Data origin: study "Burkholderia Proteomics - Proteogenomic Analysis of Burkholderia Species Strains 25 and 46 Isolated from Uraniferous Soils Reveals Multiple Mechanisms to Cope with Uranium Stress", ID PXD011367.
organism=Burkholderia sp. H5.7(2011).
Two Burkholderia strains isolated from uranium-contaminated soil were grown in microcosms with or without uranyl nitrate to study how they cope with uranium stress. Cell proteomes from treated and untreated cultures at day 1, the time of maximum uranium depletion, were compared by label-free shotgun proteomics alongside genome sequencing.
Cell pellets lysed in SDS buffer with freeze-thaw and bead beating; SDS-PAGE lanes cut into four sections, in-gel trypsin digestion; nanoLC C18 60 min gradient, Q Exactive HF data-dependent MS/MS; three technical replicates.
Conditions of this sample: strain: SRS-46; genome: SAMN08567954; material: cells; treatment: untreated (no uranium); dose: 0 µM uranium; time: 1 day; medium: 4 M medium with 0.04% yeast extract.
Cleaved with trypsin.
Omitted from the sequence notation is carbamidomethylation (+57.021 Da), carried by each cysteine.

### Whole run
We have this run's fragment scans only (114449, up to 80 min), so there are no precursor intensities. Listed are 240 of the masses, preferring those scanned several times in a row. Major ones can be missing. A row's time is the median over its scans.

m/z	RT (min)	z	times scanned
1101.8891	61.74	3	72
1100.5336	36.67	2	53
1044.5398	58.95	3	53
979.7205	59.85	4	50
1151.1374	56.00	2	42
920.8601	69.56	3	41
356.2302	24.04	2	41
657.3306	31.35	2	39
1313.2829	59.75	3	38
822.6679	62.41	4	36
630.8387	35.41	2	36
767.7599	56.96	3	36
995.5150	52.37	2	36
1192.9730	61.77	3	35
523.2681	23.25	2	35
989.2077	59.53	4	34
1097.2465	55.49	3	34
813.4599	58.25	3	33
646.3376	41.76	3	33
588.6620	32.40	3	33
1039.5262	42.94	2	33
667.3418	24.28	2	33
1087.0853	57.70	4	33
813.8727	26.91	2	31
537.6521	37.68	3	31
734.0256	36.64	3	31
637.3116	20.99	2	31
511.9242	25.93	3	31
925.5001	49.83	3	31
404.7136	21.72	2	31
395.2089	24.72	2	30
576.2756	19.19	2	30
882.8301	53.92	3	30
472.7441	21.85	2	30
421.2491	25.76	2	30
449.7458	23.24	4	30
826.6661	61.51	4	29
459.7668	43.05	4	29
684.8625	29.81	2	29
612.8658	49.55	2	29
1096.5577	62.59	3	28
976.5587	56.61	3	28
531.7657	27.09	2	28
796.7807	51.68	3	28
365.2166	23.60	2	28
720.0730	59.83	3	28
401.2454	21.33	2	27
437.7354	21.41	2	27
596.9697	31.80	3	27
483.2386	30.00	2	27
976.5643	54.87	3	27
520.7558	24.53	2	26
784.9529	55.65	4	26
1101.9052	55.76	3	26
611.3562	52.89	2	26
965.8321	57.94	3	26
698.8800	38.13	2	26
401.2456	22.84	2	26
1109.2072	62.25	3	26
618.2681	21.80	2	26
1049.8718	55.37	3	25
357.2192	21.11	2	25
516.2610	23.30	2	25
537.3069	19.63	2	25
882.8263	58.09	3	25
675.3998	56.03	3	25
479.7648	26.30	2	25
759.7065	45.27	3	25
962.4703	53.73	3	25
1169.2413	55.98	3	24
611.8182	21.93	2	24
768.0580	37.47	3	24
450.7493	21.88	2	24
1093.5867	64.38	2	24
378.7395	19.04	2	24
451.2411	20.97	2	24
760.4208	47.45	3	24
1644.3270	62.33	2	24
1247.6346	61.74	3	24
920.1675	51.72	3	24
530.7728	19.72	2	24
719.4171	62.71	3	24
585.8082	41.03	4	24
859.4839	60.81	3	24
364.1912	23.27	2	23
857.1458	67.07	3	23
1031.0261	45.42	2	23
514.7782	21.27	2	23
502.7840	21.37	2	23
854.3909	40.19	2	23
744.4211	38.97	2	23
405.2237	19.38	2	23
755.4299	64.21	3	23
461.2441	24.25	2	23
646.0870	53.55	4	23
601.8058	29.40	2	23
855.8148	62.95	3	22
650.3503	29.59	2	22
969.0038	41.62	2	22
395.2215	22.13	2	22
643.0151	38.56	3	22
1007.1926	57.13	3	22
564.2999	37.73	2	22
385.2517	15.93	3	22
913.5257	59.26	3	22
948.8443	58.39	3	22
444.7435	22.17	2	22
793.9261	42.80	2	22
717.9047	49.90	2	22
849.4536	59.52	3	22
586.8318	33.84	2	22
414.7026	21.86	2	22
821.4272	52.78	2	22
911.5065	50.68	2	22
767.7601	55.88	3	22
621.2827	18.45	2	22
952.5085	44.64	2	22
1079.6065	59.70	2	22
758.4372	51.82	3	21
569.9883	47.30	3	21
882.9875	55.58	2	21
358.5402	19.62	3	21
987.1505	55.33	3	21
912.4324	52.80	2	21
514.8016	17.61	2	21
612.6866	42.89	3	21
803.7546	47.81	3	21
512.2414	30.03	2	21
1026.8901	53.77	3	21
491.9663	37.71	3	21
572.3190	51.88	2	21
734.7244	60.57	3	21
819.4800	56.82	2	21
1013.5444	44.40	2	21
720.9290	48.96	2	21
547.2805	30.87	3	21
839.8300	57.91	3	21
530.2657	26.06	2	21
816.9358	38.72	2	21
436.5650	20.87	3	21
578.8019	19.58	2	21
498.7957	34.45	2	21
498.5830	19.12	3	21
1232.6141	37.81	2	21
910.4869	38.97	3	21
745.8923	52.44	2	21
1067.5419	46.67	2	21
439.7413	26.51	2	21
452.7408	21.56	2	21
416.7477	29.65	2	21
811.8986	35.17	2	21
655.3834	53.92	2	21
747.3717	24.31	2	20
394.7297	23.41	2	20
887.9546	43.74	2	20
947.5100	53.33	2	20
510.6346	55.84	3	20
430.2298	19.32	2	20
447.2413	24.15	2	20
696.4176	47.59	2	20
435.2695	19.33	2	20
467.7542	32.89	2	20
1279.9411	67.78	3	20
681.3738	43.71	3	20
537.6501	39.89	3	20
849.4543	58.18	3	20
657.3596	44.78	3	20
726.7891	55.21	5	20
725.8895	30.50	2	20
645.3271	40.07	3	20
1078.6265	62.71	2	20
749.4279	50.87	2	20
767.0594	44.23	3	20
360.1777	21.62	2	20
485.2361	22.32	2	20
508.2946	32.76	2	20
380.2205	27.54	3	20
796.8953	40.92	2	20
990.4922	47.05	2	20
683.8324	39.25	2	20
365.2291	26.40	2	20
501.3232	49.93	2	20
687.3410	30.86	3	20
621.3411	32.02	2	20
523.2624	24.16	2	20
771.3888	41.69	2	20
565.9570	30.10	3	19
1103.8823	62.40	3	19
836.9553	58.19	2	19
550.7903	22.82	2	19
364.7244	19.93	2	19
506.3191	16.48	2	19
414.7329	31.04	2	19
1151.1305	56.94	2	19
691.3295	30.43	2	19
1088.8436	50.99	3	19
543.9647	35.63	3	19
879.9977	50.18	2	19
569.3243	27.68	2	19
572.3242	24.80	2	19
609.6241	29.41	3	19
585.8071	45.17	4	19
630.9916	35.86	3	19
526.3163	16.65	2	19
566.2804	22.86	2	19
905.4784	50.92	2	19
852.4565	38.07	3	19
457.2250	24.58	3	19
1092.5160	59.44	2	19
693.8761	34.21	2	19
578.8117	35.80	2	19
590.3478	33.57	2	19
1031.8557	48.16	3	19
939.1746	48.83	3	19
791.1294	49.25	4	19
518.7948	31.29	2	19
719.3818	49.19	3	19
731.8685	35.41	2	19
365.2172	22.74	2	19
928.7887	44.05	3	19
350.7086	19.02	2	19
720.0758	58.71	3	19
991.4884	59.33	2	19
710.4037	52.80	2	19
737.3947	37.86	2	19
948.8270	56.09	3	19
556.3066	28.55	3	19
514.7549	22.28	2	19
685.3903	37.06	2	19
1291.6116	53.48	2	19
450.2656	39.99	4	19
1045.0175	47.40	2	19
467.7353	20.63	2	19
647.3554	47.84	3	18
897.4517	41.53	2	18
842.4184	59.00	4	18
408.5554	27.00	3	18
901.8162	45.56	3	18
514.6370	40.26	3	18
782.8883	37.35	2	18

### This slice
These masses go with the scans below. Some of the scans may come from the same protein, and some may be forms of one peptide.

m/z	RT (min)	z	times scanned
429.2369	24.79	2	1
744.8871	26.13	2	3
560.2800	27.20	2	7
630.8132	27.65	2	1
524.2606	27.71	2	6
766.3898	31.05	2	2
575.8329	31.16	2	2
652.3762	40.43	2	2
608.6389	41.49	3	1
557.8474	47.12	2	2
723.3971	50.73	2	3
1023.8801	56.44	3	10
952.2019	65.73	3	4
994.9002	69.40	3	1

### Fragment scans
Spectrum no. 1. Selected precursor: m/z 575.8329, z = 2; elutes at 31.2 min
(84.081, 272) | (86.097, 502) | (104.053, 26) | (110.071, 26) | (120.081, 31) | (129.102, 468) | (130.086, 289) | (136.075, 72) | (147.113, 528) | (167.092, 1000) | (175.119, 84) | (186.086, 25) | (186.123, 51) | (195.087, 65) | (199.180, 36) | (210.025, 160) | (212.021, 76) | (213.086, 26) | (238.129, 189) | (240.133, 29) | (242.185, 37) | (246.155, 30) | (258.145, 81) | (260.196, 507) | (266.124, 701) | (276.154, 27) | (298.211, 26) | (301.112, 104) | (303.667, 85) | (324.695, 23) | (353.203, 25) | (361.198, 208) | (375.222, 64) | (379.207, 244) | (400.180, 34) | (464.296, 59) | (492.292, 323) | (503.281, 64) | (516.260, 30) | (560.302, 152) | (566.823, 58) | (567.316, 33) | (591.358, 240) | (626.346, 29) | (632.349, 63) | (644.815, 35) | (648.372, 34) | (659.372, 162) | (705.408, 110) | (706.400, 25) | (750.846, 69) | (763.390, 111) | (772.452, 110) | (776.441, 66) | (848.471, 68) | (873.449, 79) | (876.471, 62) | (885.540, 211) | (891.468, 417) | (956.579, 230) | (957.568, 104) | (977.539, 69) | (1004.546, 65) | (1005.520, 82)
Peptide call: unassigned

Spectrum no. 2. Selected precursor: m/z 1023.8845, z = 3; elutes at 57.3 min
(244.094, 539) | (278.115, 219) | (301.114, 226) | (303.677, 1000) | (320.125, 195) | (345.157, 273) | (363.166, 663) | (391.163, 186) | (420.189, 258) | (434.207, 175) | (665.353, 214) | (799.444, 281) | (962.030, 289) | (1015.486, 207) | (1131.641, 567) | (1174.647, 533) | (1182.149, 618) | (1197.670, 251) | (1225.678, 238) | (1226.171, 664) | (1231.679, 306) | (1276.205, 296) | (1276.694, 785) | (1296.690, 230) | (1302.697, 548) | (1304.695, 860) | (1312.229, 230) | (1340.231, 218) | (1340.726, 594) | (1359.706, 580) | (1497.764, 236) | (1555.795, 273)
Peptide call: ADGFAGTSTGGLIALGLARGAPIAEIVDIYR + an aluminium ion in place of three protons (+23.958 Da) (site open)
Certainty: 40%
Lower-ranked matches: none
Protein: a variant or close relative of Patatin (VL15_13330, A0A0J5ZXS1, Burkholderia cepacia), if the peptide is right
Ion assignments: b3 at 244.094, int(DGF) at 320.125, a4 at 363.166, b4 at 391.163, y22(2+) at 1131.641, y23(2+) at 1182.149, y24(2+) at 1225.678, y24(2+) iso1 at 1226.171, b27-H2O(2+) at 1231.679, y25(2+) at 1276.205, y26(2+) at 1304.695, y27(2+) at 1340.231, y27(2+) iso1 at 1340.726, b18-H2O at 1555.795

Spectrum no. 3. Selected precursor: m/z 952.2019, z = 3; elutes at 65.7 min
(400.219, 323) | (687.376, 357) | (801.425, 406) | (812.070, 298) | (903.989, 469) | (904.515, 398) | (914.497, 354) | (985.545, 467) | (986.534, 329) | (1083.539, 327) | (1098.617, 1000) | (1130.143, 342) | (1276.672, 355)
Peptide call: VADIIGTIEGIAFQTNILALNAAVEAAR
Certainty: 50%
Lower-ranked matches: none
Protein: Tar ligand binding domain-containing protein (JAO13_27830, A0A8I1ANU0, Burkholderia cepacia), if the peptide is right
Ion assignments: y7 at 687.376, y8 at 801.425, y9 at 914.497, y10 at 985.545, y11 at 1098.617

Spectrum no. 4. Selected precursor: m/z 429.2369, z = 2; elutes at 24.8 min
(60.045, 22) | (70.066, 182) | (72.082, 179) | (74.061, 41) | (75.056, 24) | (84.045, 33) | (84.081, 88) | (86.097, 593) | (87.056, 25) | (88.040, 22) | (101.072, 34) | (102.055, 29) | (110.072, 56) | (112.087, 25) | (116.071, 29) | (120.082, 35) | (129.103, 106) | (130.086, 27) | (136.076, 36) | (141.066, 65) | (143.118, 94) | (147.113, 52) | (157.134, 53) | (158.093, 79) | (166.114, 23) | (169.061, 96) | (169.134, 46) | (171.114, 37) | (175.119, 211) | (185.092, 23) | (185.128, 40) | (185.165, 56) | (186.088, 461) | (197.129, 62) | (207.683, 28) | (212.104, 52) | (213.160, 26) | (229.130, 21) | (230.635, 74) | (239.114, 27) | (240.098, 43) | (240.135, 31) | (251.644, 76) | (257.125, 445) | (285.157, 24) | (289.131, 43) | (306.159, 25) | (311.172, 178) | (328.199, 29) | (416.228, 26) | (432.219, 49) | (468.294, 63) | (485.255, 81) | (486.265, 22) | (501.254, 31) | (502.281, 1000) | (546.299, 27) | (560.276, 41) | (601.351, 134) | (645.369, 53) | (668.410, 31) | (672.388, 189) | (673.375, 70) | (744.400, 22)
Peptide call: ANAVPVMR
Certainty: 99%
Lower-ranked matches: none
Protein: Uncharacterized protein (C5615_14550, A0A2S8ITB9, Burkholderia cepacia)
Ion assignments: imm. P at 70.066, imm. V at 72.082, imm. N at 87.056, imm. R-NH3 at 112.087, int(AV-CO) at 143.118, a2 at 158.093, b2-NH3 at 169.061, int(VP-CO) at 169.134, int(AV) at 171.114, y1 at 175.119, b2 at 186.088, int(VP) at 197.129, a3 at 229.130, b3-H2O at 239.114, b3-NH3 at 240.098, y4(2+) at 251.644, b3 at 257.125, int(NAV) at 285.157, y2-NH3 at 289.131, y2 at 306.159, y4-NH3 at 485.255, y4 at 502.281, y5 at 601.351, y6 at 672.388

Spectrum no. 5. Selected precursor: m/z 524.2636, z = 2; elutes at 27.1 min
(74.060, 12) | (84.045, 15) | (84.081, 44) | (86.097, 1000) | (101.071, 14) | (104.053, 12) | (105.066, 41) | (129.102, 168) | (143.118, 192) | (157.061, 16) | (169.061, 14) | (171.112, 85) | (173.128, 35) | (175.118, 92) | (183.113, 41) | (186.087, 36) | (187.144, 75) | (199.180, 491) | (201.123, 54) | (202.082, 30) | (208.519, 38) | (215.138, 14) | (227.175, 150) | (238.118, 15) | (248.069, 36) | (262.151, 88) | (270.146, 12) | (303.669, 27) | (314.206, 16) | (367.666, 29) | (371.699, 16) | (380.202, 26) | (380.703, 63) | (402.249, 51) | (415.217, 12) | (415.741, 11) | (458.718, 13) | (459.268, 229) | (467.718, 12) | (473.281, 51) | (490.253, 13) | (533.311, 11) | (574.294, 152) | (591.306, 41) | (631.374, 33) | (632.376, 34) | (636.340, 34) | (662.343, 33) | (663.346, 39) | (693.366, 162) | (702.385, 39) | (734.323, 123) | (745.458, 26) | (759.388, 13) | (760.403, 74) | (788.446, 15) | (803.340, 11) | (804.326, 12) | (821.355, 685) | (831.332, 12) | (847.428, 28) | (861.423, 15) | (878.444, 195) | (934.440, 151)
Peptide call: ILSCDGGGIR
Certainty: 99%
Lower-ranked matches: none
Protein: Patatin (VL15_13330, A0A0J5ZXS1, Burkholderia cepacia)
Ion assignments: imm. L/I at 86.097, int(GI-CO) at 143.118, int(GI) at 171.112, int(LS-CO) at 173.128, y1 at 175.118, int(LS-H2O) at 183.113, a2 at 199.180, int(LS) at 201.123, b2 at 227.175, int(SC) at 248.069, b3 at 314.206, y7(2+) at 367.666, y4 at 402.249, y9-H2O(2+) at 458.718, y5 at 459.268, y9(2+) at 467.718, y6 at 574.294, y7 at 734.323, y8-H2O at 803.340, y8-NH3 at 804.326, y8 at 821.355, y9 at 934.440

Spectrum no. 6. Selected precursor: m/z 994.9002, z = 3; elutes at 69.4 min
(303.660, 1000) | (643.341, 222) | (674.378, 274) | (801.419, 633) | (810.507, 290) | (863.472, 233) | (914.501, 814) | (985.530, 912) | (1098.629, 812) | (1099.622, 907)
Peptide call: KIADIIGVIDGIAFQTNILALNAAVEAAR isolated at M+2
Certainty: 25%
Lower-ranked matches: KIADIIGVIDGIAFQTN[+0.9840]ILALNAAVEAAR isolated at M+1 [25%]; KIADIIGVIDGIAFQ[+0.9840]TNILALNAAVEAAR isolated at M+1 [10%]
The extra dalton could be deamidation or an isotope peak.
Protein: Uncharacterized protein (C5615_14550, A0A2S8ITB9, Burkholderia cepacia), if the peptide is right
Ion assignments for the first candidate: y8 at 801.419, b8 at 810.507, y9 at 914.501, y10 at 985.530, y11 at 1098.629

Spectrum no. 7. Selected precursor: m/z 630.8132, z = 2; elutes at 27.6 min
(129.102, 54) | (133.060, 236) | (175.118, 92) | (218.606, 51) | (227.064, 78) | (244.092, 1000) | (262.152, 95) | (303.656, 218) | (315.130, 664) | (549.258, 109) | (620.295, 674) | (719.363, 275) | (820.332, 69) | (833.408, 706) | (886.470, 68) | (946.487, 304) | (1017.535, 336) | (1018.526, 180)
Peptide call: DQALNVATGESR
Certainty: 99%
Lower-ranked matches: none
Protein: a variant or close relative of Uncharacterized protein (C5615_14550, A0A2S8ITB9, Burkholderia cepacia)
Ion assignments: y1 at 175.118, b2-NH3 at 227.064, b2 at 244.092, y2 at 262.152, b3 at 315.130, y5 at 549.258, y6 at 620.295, y7 at 719.363, y8 at 833.408, y9 at 946.487, y10 at 1017.535

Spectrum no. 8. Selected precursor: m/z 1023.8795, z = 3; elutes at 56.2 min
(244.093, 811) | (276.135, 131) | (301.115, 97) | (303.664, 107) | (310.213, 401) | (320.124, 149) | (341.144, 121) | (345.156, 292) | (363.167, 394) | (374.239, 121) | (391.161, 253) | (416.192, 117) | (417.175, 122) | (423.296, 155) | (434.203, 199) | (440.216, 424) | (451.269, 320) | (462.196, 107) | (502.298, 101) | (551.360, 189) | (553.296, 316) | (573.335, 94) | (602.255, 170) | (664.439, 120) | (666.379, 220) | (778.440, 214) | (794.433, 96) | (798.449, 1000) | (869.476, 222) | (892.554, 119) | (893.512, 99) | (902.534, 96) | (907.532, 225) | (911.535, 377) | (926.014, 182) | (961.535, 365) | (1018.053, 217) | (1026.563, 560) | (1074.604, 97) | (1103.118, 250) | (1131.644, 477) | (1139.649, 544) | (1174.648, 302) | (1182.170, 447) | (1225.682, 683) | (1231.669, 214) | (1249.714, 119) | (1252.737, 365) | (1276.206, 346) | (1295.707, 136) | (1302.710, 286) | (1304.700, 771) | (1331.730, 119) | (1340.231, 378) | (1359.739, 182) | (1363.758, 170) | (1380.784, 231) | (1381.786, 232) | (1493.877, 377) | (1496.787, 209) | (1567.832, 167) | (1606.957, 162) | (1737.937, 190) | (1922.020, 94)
Peptide call: ADGFAGTSTGGLIALGLARGAPIAEIVDIYR and an aluminium ion in place of three protons (+23.958 Da), position not fixed by the fragments
Certainty: 90%
Lower-ranked matches: none
Protein: a variant or close relative of Patatin (VL15_13330, A0A0J5ZXS1, Burkholderia cepacia)
Ion assignments: b3 at 244.093, int(GFA) at 276.135, int(DGF) at 320.124, a4 at 363.167, b4 at 391.161, a5 at 434.203, y3 at 451.269, b5 at 462.196, b7-H2O at 602.255, y6 at 778.440, y16(2+) at 869.476, y17(2+) at 926.014, y18(2+) at 961.535, y19(2+) at 1018.053, y20(2+) at 1074.604, y21(2+) at 1103.118, y22(2+) at 1131.644, y23(2+) at 1182.170, y24(2+) at 1225.682, y25(2+) at 1276.206, y26-H2O(2+) at 1295.707, y26(2+) at 1304.700, y27-NH3(2+) at 1331.730, y27(2+) at 1340.231, y13 at 1496.787, y14 at 1567.832, y16 at 1737.937, y18 at 1922.020

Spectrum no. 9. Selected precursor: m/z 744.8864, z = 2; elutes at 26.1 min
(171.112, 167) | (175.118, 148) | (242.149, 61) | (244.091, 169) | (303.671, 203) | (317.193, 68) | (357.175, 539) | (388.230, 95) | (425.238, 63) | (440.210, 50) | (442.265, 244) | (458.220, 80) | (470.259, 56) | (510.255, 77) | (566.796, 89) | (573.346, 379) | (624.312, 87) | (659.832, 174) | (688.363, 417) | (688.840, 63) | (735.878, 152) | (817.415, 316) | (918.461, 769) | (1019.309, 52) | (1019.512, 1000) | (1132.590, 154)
Peptide call: LGADLTTEDGKAAAR
Certainty: 99%
Lower-ranked matches: none
Protein: Endoribonuclease L-PSP/chorismate mutase-like domain-containing protein (WJ68_34630, A0ABD4EA79, Burkholderia ubonensis)
Ion assignments: b2 at 171.112, y1 at 175.118, b3 at 242.149, int(GAD) at 244.091, y3 at 317.193, b4 at 357.175, y4 at 388.230, a5 at 442.265, b5 at 470.259, y10(2+) at 510.255, y11(2+) at 566.796, y6 at 573.346, y12(2+) at 624.312, y13(2+) at 659.832, y7 at 688.363, precursor-H2O(2+) at 735.878, y8 at 817.415, y9 at 918.461, y10 at 1019.512, y11 at 1132.590

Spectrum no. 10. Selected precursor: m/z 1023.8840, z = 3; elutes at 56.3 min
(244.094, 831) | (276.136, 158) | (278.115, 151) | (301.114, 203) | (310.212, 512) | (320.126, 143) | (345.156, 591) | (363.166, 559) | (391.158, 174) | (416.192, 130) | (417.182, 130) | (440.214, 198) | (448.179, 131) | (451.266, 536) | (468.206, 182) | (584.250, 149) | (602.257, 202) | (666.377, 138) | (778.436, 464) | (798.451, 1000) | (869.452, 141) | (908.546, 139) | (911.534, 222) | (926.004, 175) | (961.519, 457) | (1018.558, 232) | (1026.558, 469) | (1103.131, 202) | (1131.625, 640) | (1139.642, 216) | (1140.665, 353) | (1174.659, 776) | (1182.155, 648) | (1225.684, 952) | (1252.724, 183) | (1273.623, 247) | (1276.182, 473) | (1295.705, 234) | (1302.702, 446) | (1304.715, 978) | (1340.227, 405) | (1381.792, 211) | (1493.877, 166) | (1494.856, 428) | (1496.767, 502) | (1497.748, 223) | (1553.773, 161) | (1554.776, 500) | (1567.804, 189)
Same precursor as scan 8 and at about the same time. Recurring here: scan 8's y18(2+), y21(2+), y22(2+), y23(2+), y24(2+), y25(2+), y26(2+) and y27(2+).
Peptide call: ADGFAGTSTGGLIALGLARGAPIAEIVDIYR with an aluminium ion in place of three protons (+23.958 Da); the site is not settled
Certainty: 90%
Lower-ranked matches: none
Protein: a variant or close relative of Patatin (VL15_13330, A0A0J5ZXS1, Burkholderia cepacia)
Ion assignments: b3 at 244.094, int(GFA) at 276.136, int(DGF) at 320.126, a4 at 363.166, b4 at 391.158, y3 at 451.266, b7-H2O at 602.257, y6 at 778.436, y16(2+) at 869.452, y17(2+) at 926.004, y18(2+) at 961.519, y21(2+) at 1103.131, y22(2+) at 1131.625, y23(2+) at 1182.155, y24(2+) at 1225.684, y25(2+) at 1276.182, y26-H2O(2+) at 1295.705, y26(2+) at 1304.715, y27(2+) at 1340.227, y13 at 1496.767, y14 at 1567.804

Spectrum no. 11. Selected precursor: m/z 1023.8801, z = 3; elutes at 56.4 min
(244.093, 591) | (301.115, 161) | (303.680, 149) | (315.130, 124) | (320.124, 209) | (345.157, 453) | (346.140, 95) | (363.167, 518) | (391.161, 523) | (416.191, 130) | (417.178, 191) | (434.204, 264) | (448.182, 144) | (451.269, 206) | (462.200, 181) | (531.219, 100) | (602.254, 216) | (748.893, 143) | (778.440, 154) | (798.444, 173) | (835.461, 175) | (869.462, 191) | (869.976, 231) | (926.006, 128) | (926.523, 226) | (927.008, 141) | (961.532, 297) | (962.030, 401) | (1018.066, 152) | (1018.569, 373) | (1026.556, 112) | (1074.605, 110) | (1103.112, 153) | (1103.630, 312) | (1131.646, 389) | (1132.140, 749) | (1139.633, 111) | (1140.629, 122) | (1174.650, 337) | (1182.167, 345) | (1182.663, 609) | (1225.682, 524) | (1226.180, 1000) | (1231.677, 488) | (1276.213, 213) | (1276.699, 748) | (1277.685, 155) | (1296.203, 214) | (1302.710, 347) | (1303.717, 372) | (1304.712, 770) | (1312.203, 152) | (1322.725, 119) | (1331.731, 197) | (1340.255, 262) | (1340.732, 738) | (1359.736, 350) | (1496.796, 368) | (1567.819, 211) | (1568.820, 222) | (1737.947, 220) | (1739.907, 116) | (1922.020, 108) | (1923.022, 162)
Same precursor as scan 8 and at about the same time. A modification may sit on another residue here, which would move the fragments between the two sites. Shared peaks include that scan's y19(2+), y20(2+), y21(2+), y22(2+), y23(2+), y24(2+), y25(2+) and y26(2+).
Peptide call: ADGFAGTSTGGLIALGLARGAPIAEIVDIYR plus an aluminium ion in place of three protons (+23.958 Da), site not determined
Certainty: 90%
Lower-ranked matches: none
Protein: a variant or close relative of Patatin (VL15_13330, A0A0J5ZXS1, Burkholderia cepacia)
Ion assignments: b3 at 244.093, int(DGF) at 320.124, a4 at 363.167, b4 at 391.161, a5 at 434.204, y3 at 451.269, b5 at 462.200, b7-H2O at 602.254, y13(2+) at 748.893, y16(2+) at 869.462, y17(2+) at 926.006, y18(2+) at 961.532, y18(2+) iso1 at 962.030, y19(2+) at 1018.066, y20(2+) at 1074.605, y21(2+) at 1103.112, y22(2+) at 1131.646, y22(2+) iso1 at 1132.140, y23(2+) at 1182.167, y23(2+) iso1 at 1182.663, y24(2+) at 1225.682, y24(2+) iso1 at 1226.180, b27-H2O(2+) at 1231.677, y25(2+) at 1276.213, y26-NH3(2+) at 1296.203, y26(2+) at 1304.712, y27-NH3(2+) at 1331.731, y13 at 1496.796, y14 at 1567.819, y14 iso1 at 1568.820, y16 at 1737.947, y18 at 1922.020, y18 iso1 at 1923.022

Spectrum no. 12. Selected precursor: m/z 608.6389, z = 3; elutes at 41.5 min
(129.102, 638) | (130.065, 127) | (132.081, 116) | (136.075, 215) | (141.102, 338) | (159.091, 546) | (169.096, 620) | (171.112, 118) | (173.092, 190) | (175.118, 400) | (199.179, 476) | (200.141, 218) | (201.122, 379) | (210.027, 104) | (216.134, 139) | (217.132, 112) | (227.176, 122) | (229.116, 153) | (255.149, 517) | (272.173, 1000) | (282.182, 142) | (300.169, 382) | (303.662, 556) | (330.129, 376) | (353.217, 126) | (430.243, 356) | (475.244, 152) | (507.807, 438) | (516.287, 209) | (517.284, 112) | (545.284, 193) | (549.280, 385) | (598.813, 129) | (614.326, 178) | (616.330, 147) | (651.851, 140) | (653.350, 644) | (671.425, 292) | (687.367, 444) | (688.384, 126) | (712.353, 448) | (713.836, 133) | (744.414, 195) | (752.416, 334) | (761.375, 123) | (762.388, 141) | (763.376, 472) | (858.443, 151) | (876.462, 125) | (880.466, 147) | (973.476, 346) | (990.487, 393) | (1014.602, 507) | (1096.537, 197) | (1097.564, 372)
Peptide call: WLVDDVSEQVHNVQR
Certainty: 99%
Lower-ranked matches: none
Protein: Uncharacterized protein (C5615_14550, A0A2S8ITB9, Burkholderia cepacia)
Ion assignments: imm. W at 159.091, y1 at 175.118, a2 at 272.173, b2 at 300.169, int(VDD) at 330.129, y4 at 516.287, y5 at 653.350, y6 at 752.416, b13(2+) at 761.375, y7 at 880.466, y9 at 1096.537

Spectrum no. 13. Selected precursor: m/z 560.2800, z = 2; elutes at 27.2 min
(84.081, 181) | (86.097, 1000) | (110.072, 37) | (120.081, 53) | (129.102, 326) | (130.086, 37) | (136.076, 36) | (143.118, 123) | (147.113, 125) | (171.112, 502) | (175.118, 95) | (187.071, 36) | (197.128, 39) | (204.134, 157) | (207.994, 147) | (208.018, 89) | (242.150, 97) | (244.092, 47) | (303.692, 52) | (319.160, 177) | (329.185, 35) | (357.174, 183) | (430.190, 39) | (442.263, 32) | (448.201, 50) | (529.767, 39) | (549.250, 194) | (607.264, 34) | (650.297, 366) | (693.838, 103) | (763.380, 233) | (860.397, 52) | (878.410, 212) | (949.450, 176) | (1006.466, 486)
Compared with scan 9, the neutral mass is about 369.21 Da lighter. Shared peaks include that scan's b2, b3 and b4. Moved by the same mass: scan 9's y6 to 204.134 (y2 here), y8 to 448.201 (y4 here), y9 to 549.250 (y5 here), y10 to 650.297 (y6 here), y11 to 763.380 (y7 here).
Peptide call: LGADLTTEDGK
Certainty: 99%
Lower-ranked matches: none
Protein: Endoribonuclease L-PSP/chorismate mutase-like domain-containing protein (WJ68_34630, A0ABD4EA79, Burkholderia ubonensis)
Ion assignments: imm. K-NH3 at 84.081, imm. L/I at 86.097, y1-H2O at 129.102, y1-NH3 at 130.086, a2 at 143.118, y1 at 147.113, b2 at 171.112, int(AD) at 187.071, y2 at 204.134, b3 at 242.150, int(GAD) at 244.092, y3 at 319.160, b4 at 357.174, y4-H2O at 430.190, y4 at 448.201, y5 at 549.250, y6 at 650.297, y7 at 763.380, y8-H2O at 860.397, y8 at 878.410, y9 at 949.450, y10 at 1006.466

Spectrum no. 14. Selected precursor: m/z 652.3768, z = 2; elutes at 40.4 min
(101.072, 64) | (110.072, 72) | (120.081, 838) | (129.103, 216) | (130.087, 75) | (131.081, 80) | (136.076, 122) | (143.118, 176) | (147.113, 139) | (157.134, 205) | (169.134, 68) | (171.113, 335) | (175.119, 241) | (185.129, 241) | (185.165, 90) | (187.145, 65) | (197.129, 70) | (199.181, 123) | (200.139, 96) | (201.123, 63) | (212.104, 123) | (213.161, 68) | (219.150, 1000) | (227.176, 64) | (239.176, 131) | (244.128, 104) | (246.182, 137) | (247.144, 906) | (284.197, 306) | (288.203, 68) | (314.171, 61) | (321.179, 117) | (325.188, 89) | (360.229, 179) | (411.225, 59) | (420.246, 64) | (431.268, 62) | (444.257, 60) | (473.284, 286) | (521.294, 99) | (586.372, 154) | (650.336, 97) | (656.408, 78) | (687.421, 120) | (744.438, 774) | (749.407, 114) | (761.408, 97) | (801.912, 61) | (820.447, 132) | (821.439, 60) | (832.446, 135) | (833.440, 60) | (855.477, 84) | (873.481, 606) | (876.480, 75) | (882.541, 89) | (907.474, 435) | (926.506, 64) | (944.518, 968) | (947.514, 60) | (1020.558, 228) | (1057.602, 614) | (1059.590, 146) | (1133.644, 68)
Peptide call: FVIAEGTIGQIR
Certainty: 99%
Lower-ranked matches: none
Protein: Aldehyde dehydrogenase (WL73_31560, A0A119MUC6, Burkholderia ubonensis)
Ion assignments: imm. Q at 101.072, imm. F at 120.081, int(IG-CO) at 143.118, int(IA-CO) at 157.134, int(IG) at 171.113, y1 at 175.119, int(IA) at 185.129, int(VI-CO) at 185.165, int(VI) at 213.161, a2 at 219.150, b2 at 247.144, int(VIA) at 284.197, y2 at 288.203, int(IAE) at 314.171, b3 at 360.229, b4 at 431.268, y4 at 473.284, y5 at 586.372, y6 at 687.421, y7 at 744.438, y8-H2O at 855.477, y8 at 873.481, y9-H2O at 926.506, y9 at 944.518, y10 at 1057.602

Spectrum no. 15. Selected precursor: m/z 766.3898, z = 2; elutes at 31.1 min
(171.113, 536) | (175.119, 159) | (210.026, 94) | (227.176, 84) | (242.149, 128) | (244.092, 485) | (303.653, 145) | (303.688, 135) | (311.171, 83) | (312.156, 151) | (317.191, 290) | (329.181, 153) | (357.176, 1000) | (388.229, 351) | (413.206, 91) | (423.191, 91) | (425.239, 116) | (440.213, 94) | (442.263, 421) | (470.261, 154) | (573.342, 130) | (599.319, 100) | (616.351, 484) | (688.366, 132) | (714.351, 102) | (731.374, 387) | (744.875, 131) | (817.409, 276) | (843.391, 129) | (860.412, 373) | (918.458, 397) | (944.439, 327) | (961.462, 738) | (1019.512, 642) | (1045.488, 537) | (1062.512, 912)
Relative to scan 9, this peptide measures about 43.01 Da heavier. Recurring here: that scan's b2, b3, b4, b5, y1, y3 and y4. Shifted by that mass: that scan's y6 to 616.351, y7 to 731.374, y8 to 860.412, y9 to 961.462, y10 to 1062.512.
Peptide call: LGADLTTEDGK[+43.0058]AAAR
Certainty: 90%
Lower-ranked matches: none
Protein: Endoribonuclease L-PSP/chorismate mutase-like domain-containing protein (WJ68_34630, A0ABD4EA79, Burkholderia ubonensis)
Ion assignments: b2 at 171.113, y1 at 175.119, b3 at 242.149, int(GAD) at 244.092, y3 at 317.191, a4 at 329.181, b4 at 357.176, y4 at 388.229, a5 at 442.263, b5 at 470.261, y6-NH3 at 599.319, y6 at 616.351, y7-NH3 at 714.351, y7 at 731.374, y8-NH3 at 843.391, y8 at 860.412, y9-NH3 at 944.439, y9 at 961.462, y10-NH3 at 1045.488, y10 at 1062.512

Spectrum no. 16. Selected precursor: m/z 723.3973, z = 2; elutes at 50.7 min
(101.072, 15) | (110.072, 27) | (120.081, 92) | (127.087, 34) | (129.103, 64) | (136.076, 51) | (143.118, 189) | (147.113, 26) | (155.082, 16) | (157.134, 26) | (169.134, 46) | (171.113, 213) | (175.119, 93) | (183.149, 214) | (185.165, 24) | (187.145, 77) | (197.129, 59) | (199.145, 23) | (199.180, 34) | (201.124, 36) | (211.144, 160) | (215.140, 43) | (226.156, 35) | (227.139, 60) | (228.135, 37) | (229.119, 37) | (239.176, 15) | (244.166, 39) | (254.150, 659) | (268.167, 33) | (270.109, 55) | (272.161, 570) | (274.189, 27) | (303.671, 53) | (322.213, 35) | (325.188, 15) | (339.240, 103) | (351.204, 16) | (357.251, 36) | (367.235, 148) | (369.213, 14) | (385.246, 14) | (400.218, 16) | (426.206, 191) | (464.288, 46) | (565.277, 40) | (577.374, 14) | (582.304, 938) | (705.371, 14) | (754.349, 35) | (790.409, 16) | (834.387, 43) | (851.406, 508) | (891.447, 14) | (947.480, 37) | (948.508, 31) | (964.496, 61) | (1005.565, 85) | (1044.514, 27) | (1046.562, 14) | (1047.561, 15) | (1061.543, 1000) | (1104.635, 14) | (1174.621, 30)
Peptide call: IASLPQTM[+15.9949]SVRAR
Certainty: 30%
Lower-ranked matches: none
Protein: a variant or close relative of Uncharacterized protein (C5615_14550, A0A2S8ITB9, Burkholderia cepacia), if the peptide is right
Ion assignments: imm. Q at 101.072, a2 at 157.134, y1 at 175.119, int(LP-CO) at 183.149, int(SL) at 201.124, int(LP) at 211.144, a3 at 244.166, b3-H2O at 254.150, b3 at 272.161, a4 at 357.251, b4-H2O at 367.235, int(ASLP) at 369.213, b4 at 385.246, b5-H2O at 464.288, y8-NH3 at 947.480, y8 at 964.496, y9-NH3 at 1044.514, y9 at 1061.543, y10 at 1174.621

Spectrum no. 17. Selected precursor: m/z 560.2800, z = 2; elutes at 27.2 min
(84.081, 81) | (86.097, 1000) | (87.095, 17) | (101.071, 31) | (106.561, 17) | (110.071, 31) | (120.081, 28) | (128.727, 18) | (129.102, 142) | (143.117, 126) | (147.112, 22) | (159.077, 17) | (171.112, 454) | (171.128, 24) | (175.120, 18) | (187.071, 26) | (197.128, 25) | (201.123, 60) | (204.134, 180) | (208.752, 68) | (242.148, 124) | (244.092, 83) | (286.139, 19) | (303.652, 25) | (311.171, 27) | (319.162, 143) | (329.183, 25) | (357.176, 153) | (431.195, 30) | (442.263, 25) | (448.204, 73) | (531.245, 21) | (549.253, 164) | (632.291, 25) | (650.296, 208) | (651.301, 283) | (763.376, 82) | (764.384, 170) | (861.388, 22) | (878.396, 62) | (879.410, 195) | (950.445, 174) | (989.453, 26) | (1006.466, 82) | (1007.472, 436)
The same precursor as scan 13 and at about the same time. The peaks in common include scan 13's y2, y3, y4, y5, y6, y7, y8 and y10.
Peptide call: LGADLTTEDGK
Certainty: 99%
Lower-ranked matches: none
Protein: Endoribonuclease L-PSP/chorismate mutase-like domain-containing protein (WJ68_34630, A0ABD4EA79, Burkholderia ubonensis)
Ion assignments: imm. K-NH3 at 84.081, imm. L/I at 86.097, y1-H2O at 129.102, a2 at 143.117, y1 at 147.112, int(AD-CO) at 159.077, b2 at 171.112, int(AD) at 187.071, y2 at 204.134, b3 at 242.148, int(GAD) at 244.092, y3 at 319.162, a4 at 329.183, b4 at 357.176, y8-NH3(2+) at 431.195, y4 at 448.204, y5-H2O at 531.245, y5 at 549.253, y6-H2O at 632.291, y6 at 650.296, y7 at 763.376, y8-NH3 at 861.388, y8 at 878.396, y10-NH3 at 989.453, y10 at 1006.466

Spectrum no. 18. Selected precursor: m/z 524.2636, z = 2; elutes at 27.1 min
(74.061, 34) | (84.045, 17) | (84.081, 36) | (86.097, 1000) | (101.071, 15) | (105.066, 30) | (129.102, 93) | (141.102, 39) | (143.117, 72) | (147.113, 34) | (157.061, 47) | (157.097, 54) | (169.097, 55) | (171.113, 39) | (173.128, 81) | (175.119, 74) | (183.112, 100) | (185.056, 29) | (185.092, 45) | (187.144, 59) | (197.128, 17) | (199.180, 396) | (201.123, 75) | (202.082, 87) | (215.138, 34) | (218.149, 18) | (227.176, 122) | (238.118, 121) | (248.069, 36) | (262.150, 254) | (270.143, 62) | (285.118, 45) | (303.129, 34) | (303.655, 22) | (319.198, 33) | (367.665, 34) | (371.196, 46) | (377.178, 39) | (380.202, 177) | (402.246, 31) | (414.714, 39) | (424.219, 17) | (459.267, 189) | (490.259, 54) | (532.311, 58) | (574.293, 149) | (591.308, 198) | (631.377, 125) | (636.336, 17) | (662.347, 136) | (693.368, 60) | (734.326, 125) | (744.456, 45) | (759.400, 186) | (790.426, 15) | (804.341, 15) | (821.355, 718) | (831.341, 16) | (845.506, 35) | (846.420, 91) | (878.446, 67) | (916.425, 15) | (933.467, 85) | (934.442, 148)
The same precursor as scan 5 and at about the same time. Shared peaks include scan 5's y1, y4, y5, y6, y7, y7(2+), y8 and y9.
Peptide call: ILSCDGGGIR
Certainty: 99%
Lower-ranked matches: none
Protein: Patatin (VL15_13330, A0A0J5ZXS1, Burkholderia cepacia)
Ion assignments: imm. L/I at 86.097, int(GI-CO) at 143.117, int(GI) at 171.113, int(LS-CO) at 173.128, y1 at 175.119, int(LS-H2O) at 183.112, a2 at 199.180, int(LS) at 201.123, b2 at 227.176, int(SC) at 248.069, y7(2+) at 367.665, y4 at 402.246, y5 at 459.267, y6 at 574.293, y7 at 734.326, y8 at 821.355, y9-H2O at 916.425, y9 at 934.442

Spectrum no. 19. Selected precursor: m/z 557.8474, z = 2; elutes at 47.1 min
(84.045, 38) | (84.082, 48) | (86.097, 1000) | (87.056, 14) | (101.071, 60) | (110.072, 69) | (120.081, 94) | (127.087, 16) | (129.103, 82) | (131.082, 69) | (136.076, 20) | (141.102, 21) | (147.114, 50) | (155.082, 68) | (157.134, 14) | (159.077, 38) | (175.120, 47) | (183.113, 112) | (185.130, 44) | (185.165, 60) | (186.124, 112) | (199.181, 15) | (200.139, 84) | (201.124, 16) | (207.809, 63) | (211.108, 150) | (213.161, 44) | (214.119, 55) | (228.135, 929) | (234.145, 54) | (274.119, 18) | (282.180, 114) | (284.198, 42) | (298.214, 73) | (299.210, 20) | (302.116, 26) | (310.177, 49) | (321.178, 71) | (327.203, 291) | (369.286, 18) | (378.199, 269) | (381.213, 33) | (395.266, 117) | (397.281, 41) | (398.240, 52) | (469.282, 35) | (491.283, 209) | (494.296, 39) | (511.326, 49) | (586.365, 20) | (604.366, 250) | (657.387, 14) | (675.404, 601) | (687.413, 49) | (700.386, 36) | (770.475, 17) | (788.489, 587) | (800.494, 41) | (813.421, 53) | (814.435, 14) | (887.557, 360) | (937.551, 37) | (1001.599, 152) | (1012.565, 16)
Peptide call: INVLALIGSSK
Certainty: 99%
Lower-ranked matches: none
Protein: Aldehyde dehydrogenase (WL73_31560, A0A119MUC6, Burkholderia ubonensis)
Ion assignments: imm. K-NH3 at 84.082, imm. L/I at 86.097, imm. N at 87.056, y1-H2O at 129.103, y1 at 147.114, int(LA-CO) at 157.134, int(LA) at 185.130, int(VL-CO) at 185.165, int(NV-CO) at 186.124, a2 at 200.139, b2-NH3 at 211.108, int(VL) at 213.161, int(NV) at 214.119, b2 at 228.135, y2 at 234.145, int(VLA) at 284.198, int(LAL) at 298.214, a3 at 299.210, b3-NH3 at 310.177, y3 at 321.178, b3 at 327.203, y4 at 378.199, int(VLAL) at 397.281, int(NVLA) at 398.240, y5 at 491.283, b5-NH3 at 494.296, b5 at 511.326, y6 at 604.366, y7 at 675.404, y8-H2O at 770.475, y8 at 788.489, y9 at 887.557, y10 at 1001.599

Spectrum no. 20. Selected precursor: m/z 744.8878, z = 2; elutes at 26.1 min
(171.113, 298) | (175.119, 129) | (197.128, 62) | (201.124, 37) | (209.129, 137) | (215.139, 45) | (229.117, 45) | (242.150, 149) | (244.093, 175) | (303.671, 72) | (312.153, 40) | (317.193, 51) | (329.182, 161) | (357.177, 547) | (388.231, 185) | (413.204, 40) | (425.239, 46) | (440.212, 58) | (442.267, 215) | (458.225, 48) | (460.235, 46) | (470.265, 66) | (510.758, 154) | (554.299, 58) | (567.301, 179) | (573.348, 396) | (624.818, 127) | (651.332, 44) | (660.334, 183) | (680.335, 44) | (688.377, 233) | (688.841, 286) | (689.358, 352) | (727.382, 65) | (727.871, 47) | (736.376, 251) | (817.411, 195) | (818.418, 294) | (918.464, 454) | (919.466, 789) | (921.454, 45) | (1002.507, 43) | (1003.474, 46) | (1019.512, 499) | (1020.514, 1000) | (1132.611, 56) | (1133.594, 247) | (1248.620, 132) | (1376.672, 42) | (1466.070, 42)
The same precursor as scan 9 and at about the same time. Recurring here: that scan's y1, y3, y4, y6, y7, y8, y9 and y10.
Peptide call: LGADLTTEDGKAAAR
Certainty: 99%
Lower-ranked matches: none
Protein: Endoribonuclease L-PSP/chorismate mutase-like domain-containing protein (WJ68_34630, A0ABD4EA79, Burkholderia ubonensis)
Ion assignments: b2 at 171.113, y1 at 175.119, b3 at 242.150, int(GAD) at 244.093, y3 at 317.193, a4 at 329.182, b4 at 357.177, y4 at 388.231, a5 at 442.267, b5 at 470.265, y6 at 573.348, y7 at 688.377, precursor-NH3(2+) at 736.376, y8 at 817.411, y9 at 918.464, y10 at 1019.512

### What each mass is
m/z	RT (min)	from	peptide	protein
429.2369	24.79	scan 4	ANAVPVMR	Uncharacterized protein (A0A2S8ITB9)
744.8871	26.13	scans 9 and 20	LGADLTTEDGKAAAR	Endoribonuclease L-PSP/chorismate mutase-like domain-containing protein (A0ABD4EA79)
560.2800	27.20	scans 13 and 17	LGADLTTEDGK	Endoribonuclease L-PSP/chorismate mutase-like domain-containing protein (A0ABD4EA79)
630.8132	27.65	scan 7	DQALNVATGESR	a variant or close relative of Uncharacterized protein (A0A2S8ITB9)
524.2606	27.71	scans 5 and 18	ILSCDGGGIR	Patatin (A0A0J5ZXS1)
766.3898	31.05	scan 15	LGADLTTEDGK[+43.0058]AAAR	Endoribonuclease L-PSP/chorismate mutase-like domain-containing protein (A0ABD4EA79)
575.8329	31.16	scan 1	unknown	-
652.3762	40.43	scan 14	FVIAEGTIGQIR	Aldehyde dehydrogenase (A0A119MUC6)
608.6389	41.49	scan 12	WLVDDVSEQVHNVQR	Uncharacterized protein (A0A2S8ITB9)
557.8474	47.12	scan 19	INVLALIGSSK	Aldehyde dehydrogenase (A0A119MUC6)
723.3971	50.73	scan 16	IASLPQTM[+15.9949]SVRAR (only a guess)	a variant or close relative of Uncharacterized protein (A0A2S8ITB9), if the peptide is right
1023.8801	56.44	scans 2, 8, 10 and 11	ADGFAGTSTGGLIALGLARGAPIAEIVDIYR, carrying an aluminium ion in place of three protons (+23.958 Da) at an undetermined site	a variant or close relative of Patatin (A0A0J5ZXS1)
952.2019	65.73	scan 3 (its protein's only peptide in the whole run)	VADIIGTIEGIAFQTNILALNAAVEAAR (uncertain)	Tar ligand binding domain-containing protein (A0A8I1ANU0), if the peptide is right (rests on one peptide)
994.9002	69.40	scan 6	KIADIIGVIDGIAFQTNILALNAAVEAAR isolated at M+2 (only a guess)	Uncharacterized protein (A0A2S8ITB9), if the peptide is right

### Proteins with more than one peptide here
- Scans 4, 7 and 12: 3 peptides of Uncharacterized protein (C5615_14550, A0A2S8ITB9, Burkholderia cepacia) or of its close relatives. Scans 6 and 16 may belong here too.
- Scans 5, 8, 10, 11 and 18: 2 peptides of Patatin (VL15_13330, A0A0J5ZXS1, Burkholderia cepacia) or of its close relatives. Scan 2 may belong here too.
- Scans 9, 13, 15, 17 and 20: 2 peptides of Endoribonuclease L-PSP/chorismate mutase-like domain-containing protein (WJ68_34630, A0ABD4EA79, Burkholderia ubonensis). These scans cover residues 53-67 of its 155 residues.
- Scans 14 and 19: 2 peptides of Aldehyde dehydrogenase (WL73_31560, A0A119MUC6, Burkholderia ubonensis). These scans cover residues 164-175 and 257-267 of its 542 residues.